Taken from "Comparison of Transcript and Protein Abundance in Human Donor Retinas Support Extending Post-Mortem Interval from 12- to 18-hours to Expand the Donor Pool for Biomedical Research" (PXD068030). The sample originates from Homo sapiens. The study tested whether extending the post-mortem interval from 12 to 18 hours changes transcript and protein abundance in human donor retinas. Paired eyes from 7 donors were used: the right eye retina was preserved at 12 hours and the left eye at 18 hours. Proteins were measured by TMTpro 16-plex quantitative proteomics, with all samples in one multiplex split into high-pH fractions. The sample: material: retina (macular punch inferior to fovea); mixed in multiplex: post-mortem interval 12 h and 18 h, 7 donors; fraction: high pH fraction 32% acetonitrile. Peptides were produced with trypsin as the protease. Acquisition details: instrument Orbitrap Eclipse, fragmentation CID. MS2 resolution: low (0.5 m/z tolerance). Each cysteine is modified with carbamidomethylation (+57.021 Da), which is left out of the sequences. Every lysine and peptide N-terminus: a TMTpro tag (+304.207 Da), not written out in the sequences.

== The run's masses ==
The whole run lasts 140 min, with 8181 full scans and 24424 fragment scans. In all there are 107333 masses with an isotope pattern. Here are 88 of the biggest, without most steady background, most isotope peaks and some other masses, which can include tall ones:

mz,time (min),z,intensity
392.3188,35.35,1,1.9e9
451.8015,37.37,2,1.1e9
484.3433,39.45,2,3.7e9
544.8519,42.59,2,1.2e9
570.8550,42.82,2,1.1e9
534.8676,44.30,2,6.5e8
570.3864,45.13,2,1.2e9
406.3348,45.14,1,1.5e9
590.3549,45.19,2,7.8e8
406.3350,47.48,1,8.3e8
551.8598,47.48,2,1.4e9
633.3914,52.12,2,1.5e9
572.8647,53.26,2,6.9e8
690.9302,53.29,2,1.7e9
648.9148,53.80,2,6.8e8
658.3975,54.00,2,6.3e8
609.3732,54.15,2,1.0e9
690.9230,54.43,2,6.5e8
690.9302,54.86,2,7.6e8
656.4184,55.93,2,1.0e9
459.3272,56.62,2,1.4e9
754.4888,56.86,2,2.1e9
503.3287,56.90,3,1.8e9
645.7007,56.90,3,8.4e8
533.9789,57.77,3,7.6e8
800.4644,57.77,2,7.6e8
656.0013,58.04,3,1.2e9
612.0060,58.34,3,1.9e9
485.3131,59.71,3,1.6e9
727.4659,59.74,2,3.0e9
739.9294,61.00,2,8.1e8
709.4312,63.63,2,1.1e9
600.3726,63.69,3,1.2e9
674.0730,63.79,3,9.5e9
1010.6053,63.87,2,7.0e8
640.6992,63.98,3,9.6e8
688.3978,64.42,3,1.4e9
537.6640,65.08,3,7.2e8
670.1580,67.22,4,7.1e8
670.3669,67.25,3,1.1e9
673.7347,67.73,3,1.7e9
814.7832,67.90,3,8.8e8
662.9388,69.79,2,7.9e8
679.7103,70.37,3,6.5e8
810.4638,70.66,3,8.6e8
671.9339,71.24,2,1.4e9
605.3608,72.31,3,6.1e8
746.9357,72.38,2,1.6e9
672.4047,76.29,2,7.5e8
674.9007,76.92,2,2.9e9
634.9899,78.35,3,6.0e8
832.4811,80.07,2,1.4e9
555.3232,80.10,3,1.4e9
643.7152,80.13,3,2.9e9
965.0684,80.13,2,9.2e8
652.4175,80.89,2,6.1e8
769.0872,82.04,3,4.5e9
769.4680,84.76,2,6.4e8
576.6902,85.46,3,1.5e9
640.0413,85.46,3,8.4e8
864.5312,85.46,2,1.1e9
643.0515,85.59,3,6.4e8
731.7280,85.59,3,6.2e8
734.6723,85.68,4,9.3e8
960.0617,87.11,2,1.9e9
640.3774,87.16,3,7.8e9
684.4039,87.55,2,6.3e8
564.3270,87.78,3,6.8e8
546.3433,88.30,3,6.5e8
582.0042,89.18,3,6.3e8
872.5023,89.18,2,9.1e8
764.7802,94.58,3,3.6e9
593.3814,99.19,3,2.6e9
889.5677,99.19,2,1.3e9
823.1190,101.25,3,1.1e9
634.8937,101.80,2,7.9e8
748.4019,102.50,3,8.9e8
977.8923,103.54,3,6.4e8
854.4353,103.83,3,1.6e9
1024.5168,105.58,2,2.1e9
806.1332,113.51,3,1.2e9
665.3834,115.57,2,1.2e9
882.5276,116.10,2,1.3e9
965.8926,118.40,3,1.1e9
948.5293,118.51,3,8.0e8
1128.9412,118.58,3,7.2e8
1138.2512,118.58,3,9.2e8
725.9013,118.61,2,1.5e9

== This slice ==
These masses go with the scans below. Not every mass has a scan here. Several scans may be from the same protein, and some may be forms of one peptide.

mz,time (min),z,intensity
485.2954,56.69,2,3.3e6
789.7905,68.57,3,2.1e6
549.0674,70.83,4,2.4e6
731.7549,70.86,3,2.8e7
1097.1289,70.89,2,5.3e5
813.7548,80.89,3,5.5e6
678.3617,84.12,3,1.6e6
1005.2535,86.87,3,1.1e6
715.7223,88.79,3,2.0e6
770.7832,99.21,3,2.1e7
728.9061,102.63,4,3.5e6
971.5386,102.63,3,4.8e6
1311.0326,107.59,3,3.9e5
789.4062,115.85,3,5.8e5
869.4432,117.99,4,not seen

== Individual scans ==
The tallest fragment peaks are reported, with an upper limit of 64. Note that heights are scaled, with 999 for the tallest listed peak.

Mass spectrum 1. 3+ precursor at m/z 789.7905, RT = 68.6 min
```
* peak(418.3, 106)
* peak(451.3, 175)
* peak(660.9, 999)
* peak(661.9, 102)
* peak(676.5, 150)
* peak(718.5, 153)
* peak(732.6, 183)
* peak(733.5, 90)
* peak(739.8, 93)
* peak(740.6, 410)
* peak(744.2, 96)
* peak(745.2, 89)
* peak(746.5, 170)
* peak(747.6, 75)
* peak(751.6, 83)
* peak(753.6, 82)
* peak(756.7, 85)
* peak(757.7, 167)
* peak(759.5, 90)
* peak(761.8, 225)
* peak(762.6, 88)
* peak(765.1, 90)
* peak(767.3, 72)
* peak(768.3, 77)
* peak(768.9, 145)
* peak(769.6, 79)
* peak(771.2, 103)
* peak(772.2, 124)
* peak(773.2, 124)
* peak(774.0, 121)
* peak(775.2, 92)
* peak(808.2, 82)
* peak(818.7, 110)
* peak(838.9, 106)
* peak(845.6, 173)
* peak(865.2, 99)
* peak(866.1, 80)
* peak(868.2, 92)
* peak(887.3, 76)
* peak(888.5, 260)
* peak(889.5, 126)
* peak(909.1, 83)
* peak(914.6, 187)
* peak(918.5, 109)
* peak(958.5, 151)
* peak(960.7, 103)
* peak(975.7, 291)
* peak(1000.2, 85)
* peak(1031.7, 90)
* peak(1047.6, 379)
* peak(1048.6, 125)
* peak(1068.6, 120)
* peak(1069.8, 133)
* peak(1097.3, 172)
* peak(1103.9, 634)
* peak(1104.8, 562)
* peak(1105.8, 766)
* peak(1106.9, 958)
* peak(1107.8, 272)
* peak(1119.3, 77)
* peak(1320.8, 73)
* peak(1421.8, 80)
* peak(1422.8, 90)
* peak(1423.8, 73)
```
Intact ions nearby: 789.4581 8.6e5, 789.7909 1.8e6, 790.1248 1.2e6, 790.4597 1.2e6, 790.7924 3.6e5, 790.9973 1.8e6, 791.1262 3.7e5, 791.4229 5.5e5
What each peak is: 888.5 [y7], 1320.8 [y8 +K], 660.9 [y8++], 868.2 [y12++], 975.7 [y14++ +SQ], 418.3 [b1 +L], 746.5 [b4 +SQL], 1047.6 [b7 +VSD], 740.6 [b8++ +K], 960.7 [b12++], 1097.3 [b14++ +CI], 914.6 [b6-H2O], 1031.7 [b13-H2O++], 718.5 [y9++ or a4], 845.6 [b5 or b10++], 747.6 [b4 isotope], 889.5 [y7 isotope], 1048.6 [b7 isotope]
Suggested sequence: LSQLVSDKPLTECIR
Probability: 99%

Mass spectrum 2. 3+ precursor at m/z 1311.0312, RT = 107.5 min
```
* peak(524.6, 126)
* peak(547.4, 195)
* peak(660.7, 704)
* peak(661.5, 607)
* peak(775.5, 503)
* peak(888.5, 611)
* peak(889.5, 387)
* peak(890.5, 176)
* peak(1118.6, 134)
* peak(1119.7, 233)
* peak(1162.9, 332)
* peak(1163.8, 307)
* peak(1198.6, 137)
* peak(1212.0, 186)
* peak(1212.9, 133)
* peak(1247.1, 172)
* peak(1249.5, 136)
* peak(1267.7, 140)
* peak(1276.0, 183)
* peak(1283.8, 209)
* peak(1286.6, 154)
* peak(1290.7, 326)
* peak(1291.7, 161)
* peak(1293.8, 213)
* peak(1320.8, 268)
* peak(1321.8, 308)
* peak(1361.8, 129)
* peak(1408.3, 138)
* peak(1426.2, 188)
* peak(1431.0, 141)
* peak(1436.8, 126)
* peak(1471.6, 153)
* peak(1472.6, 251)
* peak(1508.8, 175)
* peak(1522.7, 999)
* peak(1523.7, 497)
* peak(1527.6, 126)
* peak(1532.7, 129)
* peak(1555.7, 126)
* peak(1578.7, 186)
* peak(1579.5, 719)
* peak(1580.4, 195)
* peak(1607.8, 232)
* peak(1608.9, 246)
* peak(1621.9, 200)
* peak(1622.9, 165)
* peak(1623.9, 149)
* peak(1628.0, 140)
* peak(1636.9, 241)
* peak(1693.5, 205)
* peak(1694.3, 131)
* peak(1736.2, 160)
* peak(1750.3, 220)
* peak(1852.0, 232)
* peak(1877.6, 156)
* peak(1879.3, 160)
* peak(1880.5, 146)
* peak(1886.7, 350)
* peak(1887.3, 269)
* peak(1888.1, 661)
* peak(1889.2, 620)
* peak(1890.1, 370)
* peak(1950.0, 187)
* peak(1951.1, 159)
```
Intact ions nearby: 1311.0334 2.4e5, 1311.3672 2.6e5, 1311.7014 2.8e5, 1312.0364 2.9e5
Against scan 1, the neutral mass is about 1563.72 Da heavier. Recurring here: scan 1's y7 and y8. Shifted by that mass, divided by the ion's charge: that scan's b14++ to 1879.3 (b30++ here).
What each peak is: 888.5 [y7], 1320.8 [y8 +K], 1621.9 [y11 +VSD], 1950.0 [y14 +SQL], 1162.9 [y18++], 1212.0 [y19++ +V], 1471.6 [y25++], 1578.7 [y27++ +TN], 547.4 [b2 +EI], 775.5 [b4 +ID], 1118.6 [b8], 1290.7 [b10 +GD], 1361.8 [b11 +A], 1508.8 [b12 +F], 1607.8 [b13 +V], 1879.3 [b30++], 1522.7 [y10 or b24++], 889.5 [y7 isotope], 1291.7 [b10 isotope], 1608.9 [b13 isotope], 1622.9 [y11 isotope], 1951.1 [y14 isotope]
Suggested sequence: EIIDTNGAGDAFVGGFLSQLVSDKPLTECIR
Probability: 99%

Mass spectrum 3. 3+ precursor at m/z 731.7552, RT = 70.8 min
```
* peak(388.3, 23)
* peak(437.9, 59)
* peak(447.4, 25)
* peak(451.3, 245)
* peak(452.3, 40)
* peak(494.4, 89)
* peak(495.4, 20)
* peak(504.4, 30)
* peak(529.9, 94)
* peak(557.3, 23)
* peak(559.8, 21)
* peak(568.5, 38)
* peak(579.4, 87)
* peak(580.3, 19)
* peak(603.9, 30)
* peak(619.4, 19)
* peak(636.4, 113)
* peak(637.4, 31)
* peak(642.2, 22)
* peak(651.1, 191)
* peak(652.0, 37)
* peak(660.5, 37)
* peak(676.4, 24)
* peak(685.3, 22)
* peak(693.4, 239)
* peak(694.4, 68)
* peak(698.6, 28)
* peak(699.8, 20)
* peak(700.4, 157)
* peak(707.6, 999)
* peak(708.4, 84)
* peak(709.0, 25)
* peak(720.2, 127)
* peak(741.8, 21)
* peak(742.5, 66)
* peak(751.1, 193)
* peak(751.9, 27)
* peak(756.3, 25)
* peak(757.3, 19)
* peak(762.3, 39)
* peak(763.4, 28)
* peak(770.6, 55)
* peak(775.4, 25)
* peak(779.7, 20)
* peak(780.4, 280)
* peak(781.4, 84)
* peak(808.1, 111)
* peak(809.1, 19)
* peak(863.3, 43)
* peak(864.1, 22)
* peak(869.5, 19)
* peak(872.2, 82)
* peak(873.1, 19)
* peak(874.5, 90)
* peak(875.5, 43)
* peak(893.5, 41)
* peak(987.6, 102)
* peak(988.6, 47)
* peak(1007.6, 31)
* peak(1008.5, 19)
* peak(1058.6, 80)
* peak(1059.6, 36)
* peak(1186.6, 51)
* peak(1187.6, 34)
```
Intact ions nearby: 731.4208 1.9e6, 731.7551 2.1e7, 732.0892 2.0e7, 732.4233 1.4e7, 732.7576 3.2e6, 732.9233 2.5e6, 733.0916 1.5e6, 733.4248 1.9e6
What each peak is: 451.3 [y1 +K], 579.4 [y2 +Q], 636.4 [y3 +G], 693.4 [y4 +G], 780.4 [y5 +S], 893.5 [y6 +L], 447.4 [y6++], 1007.6 [y7 +N], 568.5 [y8++ +Q], 603.9 [y9++ +A], 775.4 [b4], 874.5 [b5 +V], 987.6 [b6 +L], 494.4 [b6++], 1058.6 [b7 +A], 529.9 [b7++], 1186.6 [b8 +Q], 651.1 [b9++ +N], 707.6 [b10++ +L], 751.1 [b11++ +S], 808.1 [b13++ +GG], 872.2 [b14++ +Q], 676.4 [y4-NH3], 452.3 [y1 isotope], 580.3 [y2 isotope], 637.4 [y3 isotope], 694.4 [y4 isotope], 781.4 [y5 isotope], 988.6 [b6 isotope], 1008.5 [y7 isotope], 1059.6 [b7 isotope], 1187.6 [b8 isotope]
Suggested sequence: NIQDVLAQNLSGGQK
Probability: 99%

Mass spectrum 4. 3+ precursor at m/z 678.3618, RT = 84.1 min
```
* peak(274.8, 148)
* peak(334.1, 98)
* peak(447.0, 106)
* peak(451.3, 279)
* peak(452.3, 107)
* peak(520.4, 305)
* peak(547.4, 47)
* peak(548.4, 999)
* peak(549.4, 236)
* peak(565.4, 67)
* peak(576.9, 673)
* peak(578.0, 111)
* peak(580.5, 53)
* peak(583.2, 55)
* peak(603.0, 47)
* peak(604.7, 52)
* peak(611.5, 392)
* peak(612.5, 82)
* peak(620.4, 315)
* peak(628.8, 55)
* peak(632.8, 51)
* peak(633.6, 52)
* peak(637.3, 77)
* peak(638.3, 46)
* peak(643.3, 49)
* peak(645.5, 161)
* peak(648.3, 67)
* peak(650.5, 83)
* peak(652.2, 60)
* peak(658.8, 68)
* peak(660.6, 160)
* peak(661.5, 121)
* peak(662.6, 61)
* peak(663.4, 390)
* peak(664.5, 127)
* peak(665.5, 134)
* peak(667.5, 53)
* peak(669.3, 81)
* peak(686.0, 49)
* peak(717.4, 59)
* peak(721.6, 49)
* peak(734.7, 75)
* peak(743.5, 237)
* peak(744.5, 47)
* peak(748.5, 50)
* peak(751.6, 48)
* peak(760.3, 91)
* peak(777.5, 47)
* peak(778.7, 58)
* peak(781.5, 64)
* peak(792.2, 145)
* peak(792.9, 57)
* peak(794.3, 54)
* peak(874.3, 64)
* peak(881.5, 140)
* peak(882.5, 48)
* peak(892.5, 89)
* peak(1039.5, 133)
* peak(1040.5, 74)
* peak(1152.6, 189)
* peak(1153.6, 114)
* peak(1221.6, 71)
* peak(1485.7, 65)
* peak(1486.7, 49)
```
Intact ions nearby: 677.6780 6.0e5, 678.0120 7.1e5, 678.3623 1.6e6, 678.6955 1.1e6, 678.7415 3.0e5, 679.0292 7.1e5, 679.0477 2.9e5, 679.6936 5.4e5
What each peak is: 451.3 [y1 +K], 548.4 [y2 +P], 274.8 [y2++], 794.3 [y4 +MD], 881.5 [y5 +S], 628.8 [y8++ +DFI], 892.5 [b5], 447.0 [b5++], 1039.5 [b6 +F], 520.4 [b6++], 1152.6 [b7 +I], 576.9 [b7++], 620.4 [b8++ +S], 1485.7 [b10 +MD], 743.5 [b10++], 792.2 [b11++ +P], 1221.6 [b8-H2O], 611.5 [b8-H2O++], 645.5 [b3-H2O or y3-H2O], 663.4 [y3 or b3], 452.3 [y1 isotope], 549.4 [y2 isotope], 882.5 [y5 isotope], 1040.5 [b6 isotope], 1153.6 [b7 isotope], 1486.7 [b10 isotope]
Suggested sequence: MNLNDFISMDPK
Probability: 99%

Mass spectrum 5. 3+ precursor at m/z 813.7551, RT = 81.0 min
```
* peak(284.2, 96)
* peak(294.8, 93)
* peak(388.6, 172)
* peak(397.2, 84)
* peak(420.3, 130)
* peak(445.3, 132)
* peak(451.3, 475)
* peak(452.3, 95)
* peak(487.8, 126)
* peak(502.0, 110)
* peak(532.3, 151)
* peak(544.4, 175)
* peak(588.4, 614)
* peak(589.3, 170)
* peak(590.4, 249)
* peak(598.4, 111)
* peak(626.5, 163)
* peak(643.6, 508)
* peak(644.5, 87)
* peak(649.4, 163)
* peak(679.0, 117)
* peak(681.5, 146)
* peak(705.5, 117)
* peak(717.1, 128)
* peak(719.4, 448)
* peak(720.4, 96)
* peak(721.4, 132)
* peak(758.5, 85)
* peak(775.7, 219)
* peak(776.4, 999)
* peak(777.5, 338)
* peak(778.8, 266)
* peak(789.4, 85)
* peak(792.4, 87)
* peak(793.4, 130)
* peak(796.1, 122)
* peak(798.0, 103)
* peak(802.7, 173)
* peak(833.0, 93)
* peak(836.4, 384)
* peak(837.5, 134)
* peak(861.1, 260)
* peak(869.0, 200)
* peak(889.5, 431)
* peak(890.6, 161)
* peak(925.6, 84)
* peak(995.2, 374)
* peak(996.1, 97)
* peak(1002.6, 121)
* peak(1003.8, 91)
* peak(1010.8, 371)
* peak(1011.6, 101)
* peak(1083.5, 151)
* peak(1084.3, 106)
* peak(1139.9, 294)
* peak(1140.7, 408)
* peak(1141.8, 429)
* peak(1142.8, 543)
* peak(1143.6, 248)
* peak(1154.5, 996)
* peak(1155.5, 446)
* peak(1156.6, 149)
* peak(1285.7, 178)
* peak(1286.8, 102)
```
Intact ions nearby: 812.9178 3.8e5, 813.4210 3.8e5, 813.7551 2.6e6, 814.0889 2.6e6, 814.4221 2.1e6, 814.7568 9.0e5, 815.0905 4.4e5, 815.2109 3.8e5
What each peak is: 451.3 [y1 +K], 588.4 [y2 +H], 294.8 [y2++], 719.4 [y3 +M], 776.4 [y4 +G], 889.5 [y5 +L], 445.3 [y5++], 1002.6 [y6 +L], 502.0 [y6++], 1285.7 [y8 +PW], 643.6 [y8++], 679.0 [y9++ +A], 802.7 [y11++ +SC], 925.6 [y13++ +MD], 1010.8 [y15++ +GI], 420.3 [b1 +D], 590.4 [b3 +GI], 721.4 [b4 +M], 836.4 [b5 +D], 1083.5 [b7 +SC], 1154.5 [b8 +A], 626.5 [b9++ +P], 861.1 [b13++], 995.2 [b15++ +MH], 452.3 [y1 isotope], 589.3 [y2 isotope], 720.4 [y3 isotope], 777.5 [y4 isotope], 837.5 [b5 isotope], 890.6 [y5 isotope], 1003.8 [y6 isotope], 1084.3 [b7 isotope], 1155.5 [b8 isotope], 1286.8 [y8 isotope]
Suggested sequence: DGIMDSCAPWLLGMHK
Probability: 99%

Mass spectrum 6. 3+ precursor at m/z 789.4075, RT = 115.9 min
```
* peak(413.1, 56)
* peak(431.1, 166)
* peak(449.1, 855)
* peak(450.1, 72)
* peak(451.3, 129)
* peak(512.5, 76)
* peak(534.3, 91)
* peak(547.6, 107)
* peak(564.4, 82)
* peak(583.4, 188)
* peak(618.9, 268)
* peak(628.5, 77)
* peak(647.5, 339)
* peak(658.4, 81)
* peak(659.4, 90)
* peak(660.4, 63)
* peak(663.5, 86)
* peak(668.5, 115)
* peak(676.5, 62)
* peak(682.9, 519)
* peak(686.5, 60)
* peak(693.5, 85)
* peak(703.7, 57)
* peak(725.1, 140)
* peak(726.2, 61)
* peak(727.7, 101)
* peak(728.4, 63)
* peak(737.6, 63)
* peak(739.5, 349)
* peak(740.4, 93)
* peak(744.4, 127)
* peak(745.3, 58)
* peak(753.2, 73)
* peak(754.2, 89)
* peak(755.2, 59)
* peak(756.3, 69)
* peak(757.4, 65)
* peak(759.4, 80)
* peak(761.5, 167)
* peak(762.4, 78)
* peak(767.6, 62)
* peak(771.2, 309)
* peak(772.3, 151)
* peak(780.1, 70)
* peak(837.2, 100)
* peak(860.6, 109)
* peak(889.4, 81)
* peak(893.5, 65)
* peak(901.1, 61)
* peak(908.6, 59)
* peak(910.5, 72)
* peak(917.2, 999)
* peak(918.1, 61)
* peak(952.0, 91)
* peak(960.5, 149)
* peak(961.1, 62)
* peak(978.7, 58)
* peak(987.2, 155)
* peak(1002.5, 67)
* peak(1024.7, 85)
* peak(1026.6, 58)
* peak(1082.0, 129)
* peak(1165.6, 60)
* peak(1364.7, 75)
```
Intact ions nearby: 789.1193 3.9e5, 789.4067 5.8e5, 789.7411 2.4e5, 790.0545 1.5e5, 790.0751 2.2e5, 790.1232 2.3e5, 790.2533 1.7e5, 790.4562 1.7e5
What each peak is: 534.3 [y5], 761.5 [y7 +NL], 889.4 [y8 +Q], 1002.5 [y9 +L], 1165.6 [b8], 618.9 [b9++ +A], 1364.7 [b11 +GA], 682.9 [b11++], 739.5 [b12++ +L], 860.6 [b14++ +QN], 917.2 [b15++ +L], 960.5 [b16++ +S], 1024.7 [b18++ +AG], 1082.0 [b19++ +N], 744.4 [y7-NH3], 987.2 [b17-H2O++], 647.5 [y6 or b10++], 663.5 [b3-NH3 or y14-H2O++], 745.3 [y7-NH3 isotope], 762.4 [y7 isotope]
Suggested sequence: NFNTLEAAAGALQNLSAGNW
Probability: 90%

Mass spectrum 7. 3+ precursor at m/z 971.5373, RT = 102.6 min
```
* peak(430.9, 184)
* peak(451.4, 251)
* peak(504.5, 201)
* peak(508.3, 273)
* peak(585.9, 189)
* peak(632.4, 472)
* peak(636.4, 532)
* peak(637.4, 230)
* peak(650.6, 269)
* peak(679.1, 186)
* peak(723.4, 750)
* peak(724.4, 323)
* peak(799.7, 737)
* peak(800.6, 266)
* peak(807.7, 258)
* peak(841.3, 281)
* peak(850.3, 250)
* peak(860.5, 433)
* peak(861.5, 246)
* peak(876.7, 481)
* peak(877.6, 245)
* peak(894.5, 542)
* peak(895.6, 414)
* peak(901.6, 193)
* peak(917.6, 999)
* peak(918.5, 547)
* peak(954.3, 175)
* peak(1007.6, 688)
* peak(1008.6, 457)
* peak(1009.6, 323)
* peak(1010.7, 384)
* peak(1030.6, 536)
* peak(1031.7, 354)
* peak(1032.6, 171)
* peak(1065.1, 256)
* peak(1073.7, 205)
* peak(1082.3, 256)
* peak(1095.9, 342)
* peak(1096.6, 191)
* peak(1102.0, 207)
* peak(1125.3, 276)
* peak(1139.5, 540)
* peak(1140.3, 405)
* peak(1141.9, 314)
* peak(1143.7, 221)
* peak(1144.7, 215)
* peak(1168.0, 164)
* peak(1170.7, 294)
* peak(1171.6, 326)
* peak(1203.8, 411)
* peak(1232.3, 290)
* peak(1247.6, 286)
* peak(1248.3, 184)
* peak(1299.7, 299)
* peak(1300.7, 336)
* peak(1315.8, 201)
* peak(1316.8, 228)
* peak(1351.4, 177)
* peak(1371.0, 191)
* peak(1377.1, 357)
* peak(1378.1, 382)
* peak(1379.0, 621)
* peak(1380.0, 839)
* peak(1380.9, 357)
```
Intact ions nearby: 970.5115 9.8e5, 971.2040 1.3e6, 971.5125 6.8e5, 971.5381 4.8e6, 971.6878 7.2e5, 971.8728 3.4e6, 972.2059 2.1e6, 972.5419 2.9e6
What each peak is: 451.4 [y1 +K], 508.3 [y2 +G], 636.4 [y4 +GA], 723.4 [y5 +S], 860.5 [y6 +H], 430.9 [y6++], 917.6 [y7 +G], 1030.6 [y8 +L], 1143.7 [y9 +I], 1315.8 [y11 +TA], 807.7 [y14++ +GQI], 1247.6 [y21++], 632.4 [b3 +DLV], 894.5 [b5 +FD], 1007.6 [b6 +I], 1170.7 [b7 +Y], 585.9 [b7++], 1299.7 [b8 +E], 799.7 [b11++ +GQI], 850.3 [b12++ +T], 1095.9 [b17++], 1139.5 [b18++ +S], 1168.0 [b19++ +G], 876.7 [b13-H2O++], 637.4 [y4 isotope], 724.4 [y5 isotope], 861.5 [y6 isotope], 918.5 [y7 isotope], 1008.6 [b6 isotope], 1031.7 [y8 isotope]
Suggested sequence: DLVFDIYEGQITAILGHSGAGK
Probability: 99%

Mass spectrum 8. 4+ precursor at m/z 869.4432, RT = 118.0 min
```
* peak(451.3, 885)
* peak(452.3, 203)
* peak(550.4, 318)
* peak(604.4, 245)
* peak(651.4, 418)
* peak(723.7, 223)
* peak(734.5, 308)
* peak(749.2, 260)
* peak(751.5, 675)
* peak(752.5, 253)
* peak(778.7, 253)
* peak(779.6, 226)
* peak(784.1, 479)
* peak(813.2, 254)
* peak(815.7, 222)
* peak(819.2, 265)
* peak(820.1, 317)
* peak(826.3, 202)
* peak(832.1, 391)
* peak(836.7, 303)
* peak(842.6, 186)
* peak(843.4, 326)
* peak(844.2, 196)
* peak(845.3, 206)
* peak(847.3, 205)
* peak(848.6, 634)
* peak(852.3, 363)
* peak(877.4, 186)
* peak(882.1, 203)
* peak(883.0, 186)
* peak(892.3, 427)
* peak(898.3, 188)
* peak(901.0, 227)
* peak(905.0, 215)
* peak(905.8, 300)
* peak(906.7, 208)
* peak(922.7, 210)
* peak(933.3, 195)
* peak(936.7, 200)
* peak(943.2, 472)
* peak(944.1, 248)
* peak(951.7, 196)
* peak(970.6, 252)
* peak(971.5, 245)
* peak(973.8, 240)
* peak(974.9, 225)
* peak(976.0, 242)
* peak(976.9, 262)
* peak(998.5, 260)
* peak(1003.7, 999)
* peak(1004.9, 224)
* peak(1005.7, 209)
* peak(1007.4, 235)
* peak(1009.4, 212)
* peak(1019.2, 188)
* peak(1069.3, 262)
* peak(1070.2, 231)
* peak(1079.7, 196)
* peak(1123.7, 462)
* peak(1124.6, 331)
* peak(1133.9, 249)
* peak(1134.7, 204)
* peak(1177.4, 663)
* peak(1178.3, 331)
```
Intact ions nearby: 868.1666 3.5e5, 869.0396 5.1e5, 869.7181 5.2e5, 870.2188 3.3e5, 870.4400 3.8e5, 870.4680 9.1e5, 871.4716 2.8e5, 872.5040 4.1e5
What each peak is: no assignments
Suggested sequence: none found

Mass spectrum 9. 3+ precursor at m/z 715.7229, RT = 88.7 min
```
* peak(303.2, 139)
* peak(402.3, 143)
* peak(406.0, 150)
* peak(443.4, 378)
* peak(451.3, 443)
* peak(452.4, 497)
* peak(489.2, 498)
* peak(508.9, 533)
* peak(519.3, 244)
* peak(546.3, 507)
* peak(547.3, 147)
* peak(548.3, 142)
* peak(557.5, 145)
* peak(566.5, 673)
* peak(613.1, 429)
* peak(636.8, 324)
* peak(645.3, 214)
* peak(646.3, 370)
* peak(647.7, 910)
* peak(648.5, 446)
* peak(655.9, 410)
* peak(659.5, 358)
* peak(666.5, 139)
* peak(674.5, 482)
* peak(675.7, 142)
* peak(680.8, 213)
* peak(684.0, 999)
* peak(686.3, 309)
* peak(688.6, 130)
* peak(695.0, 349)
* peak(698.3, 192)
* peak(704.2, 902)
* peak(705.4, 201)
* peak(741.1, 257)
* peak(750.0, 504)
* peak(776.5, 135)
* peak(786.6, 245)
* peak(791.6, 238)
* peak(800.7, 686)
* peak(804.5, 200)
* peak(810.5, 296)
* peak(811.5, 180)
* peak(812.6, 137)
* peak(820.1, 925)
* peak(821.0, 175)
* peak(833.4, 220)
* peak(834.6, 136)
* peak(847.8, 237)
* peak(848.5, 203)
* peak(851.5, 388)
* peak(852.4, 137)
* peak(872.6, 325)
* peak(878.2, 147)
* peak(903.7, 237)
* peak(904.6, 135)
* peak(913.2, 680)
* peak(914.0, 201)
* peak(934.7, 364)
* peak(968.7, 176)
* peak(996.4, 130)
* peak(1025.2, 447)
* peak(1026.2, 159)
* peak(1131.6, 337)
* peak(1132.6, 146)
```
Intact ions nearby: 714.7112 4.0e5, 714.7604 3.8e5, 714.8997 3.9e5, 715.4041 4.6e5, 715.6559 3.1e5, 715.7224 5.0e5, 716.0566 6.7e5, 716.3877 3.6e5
What each peak is: 303.2 [y2 +QR], 402.3 [y3 +V], 489.2 [y4 +S], 546.3 [y5 +G], 851.5 [y8 +FGT], 519.3 [b2 +LT], 804.5 [b5 +PTS], 903.7 [b6 +V], 1131.6 [b8 +LD], 566.5 [b8++], 647.7 [b9++ +Y], 750.0 [b11++ +FG], 800.7 [b12++ +T], 872.6 [b14++ +GS], 833.4 [y8-H2O], 786.6 [b5-H2O], 557.5 [b8-H2O++], 741.1 [b11-H2O++], 791.6 [b12-H2O++], 820.1 [b13-H2O++], 913.2 [b15-H2O++], 547.3 [y5 isotope], 834.6 [y8-H2O isotope], 852.4 [y8 isotope], 904.6 [b6 isotope], 1132.6 [b8 isotope]
Suggested sequence: LTPTSVLDYFGTGSVQR
Probability: 99%

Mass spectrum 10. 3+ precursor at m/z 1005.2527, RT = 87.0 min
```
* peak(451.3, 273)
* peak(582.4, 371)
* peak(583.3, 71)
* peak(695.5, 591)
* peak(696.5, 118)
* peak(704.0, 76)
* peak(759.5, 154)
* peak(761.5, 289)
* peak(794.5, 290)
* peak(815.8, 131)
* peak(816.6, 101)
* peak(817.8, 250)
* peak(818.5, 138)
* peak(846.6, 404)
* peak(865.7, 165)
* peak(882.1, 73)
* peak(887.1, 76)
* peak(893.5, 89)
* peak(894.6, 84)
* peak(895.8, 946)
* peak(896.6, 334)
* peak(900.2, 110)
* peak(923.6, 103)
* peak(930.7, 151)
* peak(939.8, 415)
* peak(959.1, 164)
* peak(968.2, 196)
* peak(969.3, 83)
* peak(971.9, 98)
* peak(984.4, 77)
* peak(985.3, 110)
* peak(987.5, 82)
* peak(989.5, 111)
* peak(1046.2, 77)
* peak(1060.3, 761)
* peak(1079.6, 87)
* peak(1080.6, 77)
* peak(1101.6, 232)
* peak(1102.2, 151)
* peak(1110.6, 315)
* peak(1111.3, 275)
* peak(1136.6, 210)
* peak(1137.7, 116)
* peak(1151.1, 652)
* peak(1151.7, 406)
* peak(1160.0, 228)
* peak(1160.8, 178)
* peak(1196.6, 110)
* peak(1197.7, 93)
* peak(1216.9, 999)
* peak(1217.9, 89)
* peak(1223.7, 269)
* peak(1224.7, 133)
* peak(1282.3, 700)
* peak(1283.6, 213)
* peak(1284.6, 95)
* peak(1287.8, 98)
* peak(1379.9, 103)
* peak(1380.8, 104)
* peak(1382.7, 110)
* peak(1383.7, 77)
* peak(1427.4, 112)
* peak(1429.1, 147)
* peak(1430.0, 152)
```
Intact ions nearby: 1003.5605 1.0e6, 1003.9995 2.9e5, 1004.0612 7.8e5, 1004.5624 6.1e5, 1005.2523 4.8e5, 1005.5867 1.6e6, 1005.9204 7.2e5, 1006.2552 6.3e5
What each peak is: 451.3 [y1 +K], 582.4 [y2 +M], 695.5 [y3 +L], 1079.6 [y7], 1136.6 [y8 +G], 1223.7 [y9 +S], 1379.9 [y11 +GV], 1046.2 [y18++], 923.6 [b3 +KGE], 704.0 [b8++], 761.5 [b9++ +D], 817.8 [b10++ +L], 846.6 [b11++ +G], 939.8 [b13++ +VS], 968.2 [b14++ +G], 1060.3 [b16++ +AL], 1160.0 [b18++ +TV], 1216.9 [b19++ +L], 1282.3 [b20++ +M], 887.1 [b12-H2O++], 930.7 [b13-H2O++], 959.1 [b14-H2O++], 1151.1 [b18-H2O++], 794.5 [y4 or b2], 1110.6 [y19++ or b17++], 583.3 [y2 isotope], 696.5 [y3 isotope], 1137.7 [y8 isotope], 1224.7 [y9 isotope], 1380.8 [y11 isotope]
Suggested sequence: KGEPVSAEDLGVSGALTVLMK
Probability: 99%

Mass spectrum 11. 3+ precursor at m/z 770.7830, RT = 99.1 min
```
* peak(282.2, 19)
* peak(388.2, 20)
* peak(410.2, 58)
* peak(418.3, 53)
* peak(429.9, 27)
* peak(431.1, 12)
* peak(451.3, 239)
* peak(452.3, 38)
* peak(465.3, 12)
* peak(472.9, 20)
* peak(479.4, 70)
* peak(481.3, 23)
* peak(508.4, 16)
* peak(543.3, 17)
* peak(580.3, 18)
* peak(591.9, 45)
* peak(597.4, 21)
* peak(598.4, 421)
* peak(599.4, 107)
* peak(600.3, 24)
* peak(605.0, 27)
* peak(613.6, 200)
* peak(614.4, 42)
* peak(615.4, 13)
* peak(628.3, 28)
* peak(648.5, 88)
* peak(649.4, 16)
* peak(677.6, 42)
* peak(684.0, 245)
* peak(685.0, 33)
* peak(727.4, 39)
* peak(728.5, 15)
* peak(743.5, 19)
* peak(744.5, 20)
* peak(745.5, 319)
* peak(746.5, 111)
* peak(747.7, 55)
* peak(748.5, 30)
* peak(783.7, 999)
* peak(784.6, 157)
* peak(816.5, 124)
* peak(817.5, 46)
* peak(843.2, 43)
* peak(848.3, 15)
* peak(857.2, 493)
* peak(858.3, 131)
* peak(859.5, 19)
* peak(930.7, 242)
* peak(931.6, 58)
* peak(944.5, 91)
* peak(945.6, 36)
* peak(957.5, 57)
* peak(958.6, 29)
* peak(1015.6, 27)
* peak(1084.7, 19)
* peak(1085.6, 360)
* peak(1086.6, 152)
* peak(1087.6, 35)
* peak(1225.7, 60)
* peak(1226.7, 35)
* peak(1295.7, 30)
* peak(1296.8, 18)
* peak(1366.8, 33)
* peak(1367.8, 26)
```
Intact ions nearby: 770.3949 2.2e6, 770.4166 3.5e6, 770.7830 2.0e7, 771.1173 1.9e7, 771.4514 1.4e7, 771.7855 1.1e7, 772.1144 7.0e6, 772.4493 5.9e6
What each peak is: 451.3 [y1 +K], 598.4 [y2 +F], 745.5 [y3 +F], 816.5 [y4 +A], 944.5 [y5 +Q], 472.9 [y5++], 1015.6 [y6 +A], 1225.7 [y8 +PL], 613.6 [y8++], 677.6 [y9++ +Q], 418.3 [b1 +L], 743.5 [b4 +PVE], 957.5 [b6 +DV], 1085.6 [b7 +Q], 591.9 [b8++ +P], 1295.7 [b9 +L], 648.5 [b9++], 1366.8 [b10 +A], 684.0 [b10++], 783.7 [b12++ +QA], 857.2 [b13++ +F], 930.7 [b14++ +F], 452.3 [y1 isotope], 599.4 [y2 isotope], 746.5 [y3 isotope], 817.5 [y4 isotope], 945.6 [y5 isotope], 958.6 [b6 isotope], 1086.6 [b7 isotope], 1226.7 [y8 isotope], 1296.8 [b9 isotope], 1367.8 [b10 isotope]
Suggested sequence: LPVEDVQPLAQAFFK
Probability: 99%

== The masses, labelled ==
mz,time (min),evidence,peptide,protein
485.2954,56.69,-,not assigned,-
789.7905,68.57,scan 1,LSQLVSDKPLTECIR,ADK
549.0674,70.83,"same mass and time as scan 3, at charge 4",NIQDVLAQNLSGGQK,ABCA8
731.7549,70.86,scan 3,NIQDVLAQNLSGGQK,ABCA8
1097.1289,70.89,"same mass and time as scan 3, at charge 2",NIQDVLAQNLSGGQK,ABCA8
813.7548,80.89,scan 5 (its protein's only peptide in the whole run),DGIMDSCAPWLLGMHK,VSX2 (rests on one peptide)
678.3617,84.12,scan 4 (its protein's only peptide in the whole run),MNLNDFISMDPK,NTAQ1 (rests on one peptide)
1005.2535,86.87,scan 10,KGEPVSAEDLGVSGALTVLMK,MTHFD1
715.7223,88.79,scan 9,LTPTSVLDYFGTGSVQR,RFC1
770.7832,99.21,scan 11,LPVEDVQPLAQAFFK,ABCA8
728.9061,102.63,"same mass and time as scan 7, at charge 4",DLVFDIYEGQITAILGHSGAGK,ABCA8
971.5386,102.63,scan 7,DLVFDIYEGQITAILGHSGAGK,ABCA8
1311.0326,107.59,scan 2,EIIDTNGAGDAFVGGFLSQLVSDKPLTECIR,ADK
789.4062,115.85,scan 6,NFNTLEAAAGALQNLSAGNW,ARVCF
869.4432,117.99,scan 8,not assigned,-

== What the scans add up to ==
- Scans 1 and 2: 2 peptides of Adenosine kinase (ADK, P55263). These scans cover residues 308-338 of its 362 residues.
- Scans 3, 7 and 11: 3 peptides of ABC-type organic anion transporter ABCA8 (ABCA8, O94911). These scans cover residues 501-522, 608-622 and 1553-1567 of its 1621 residues.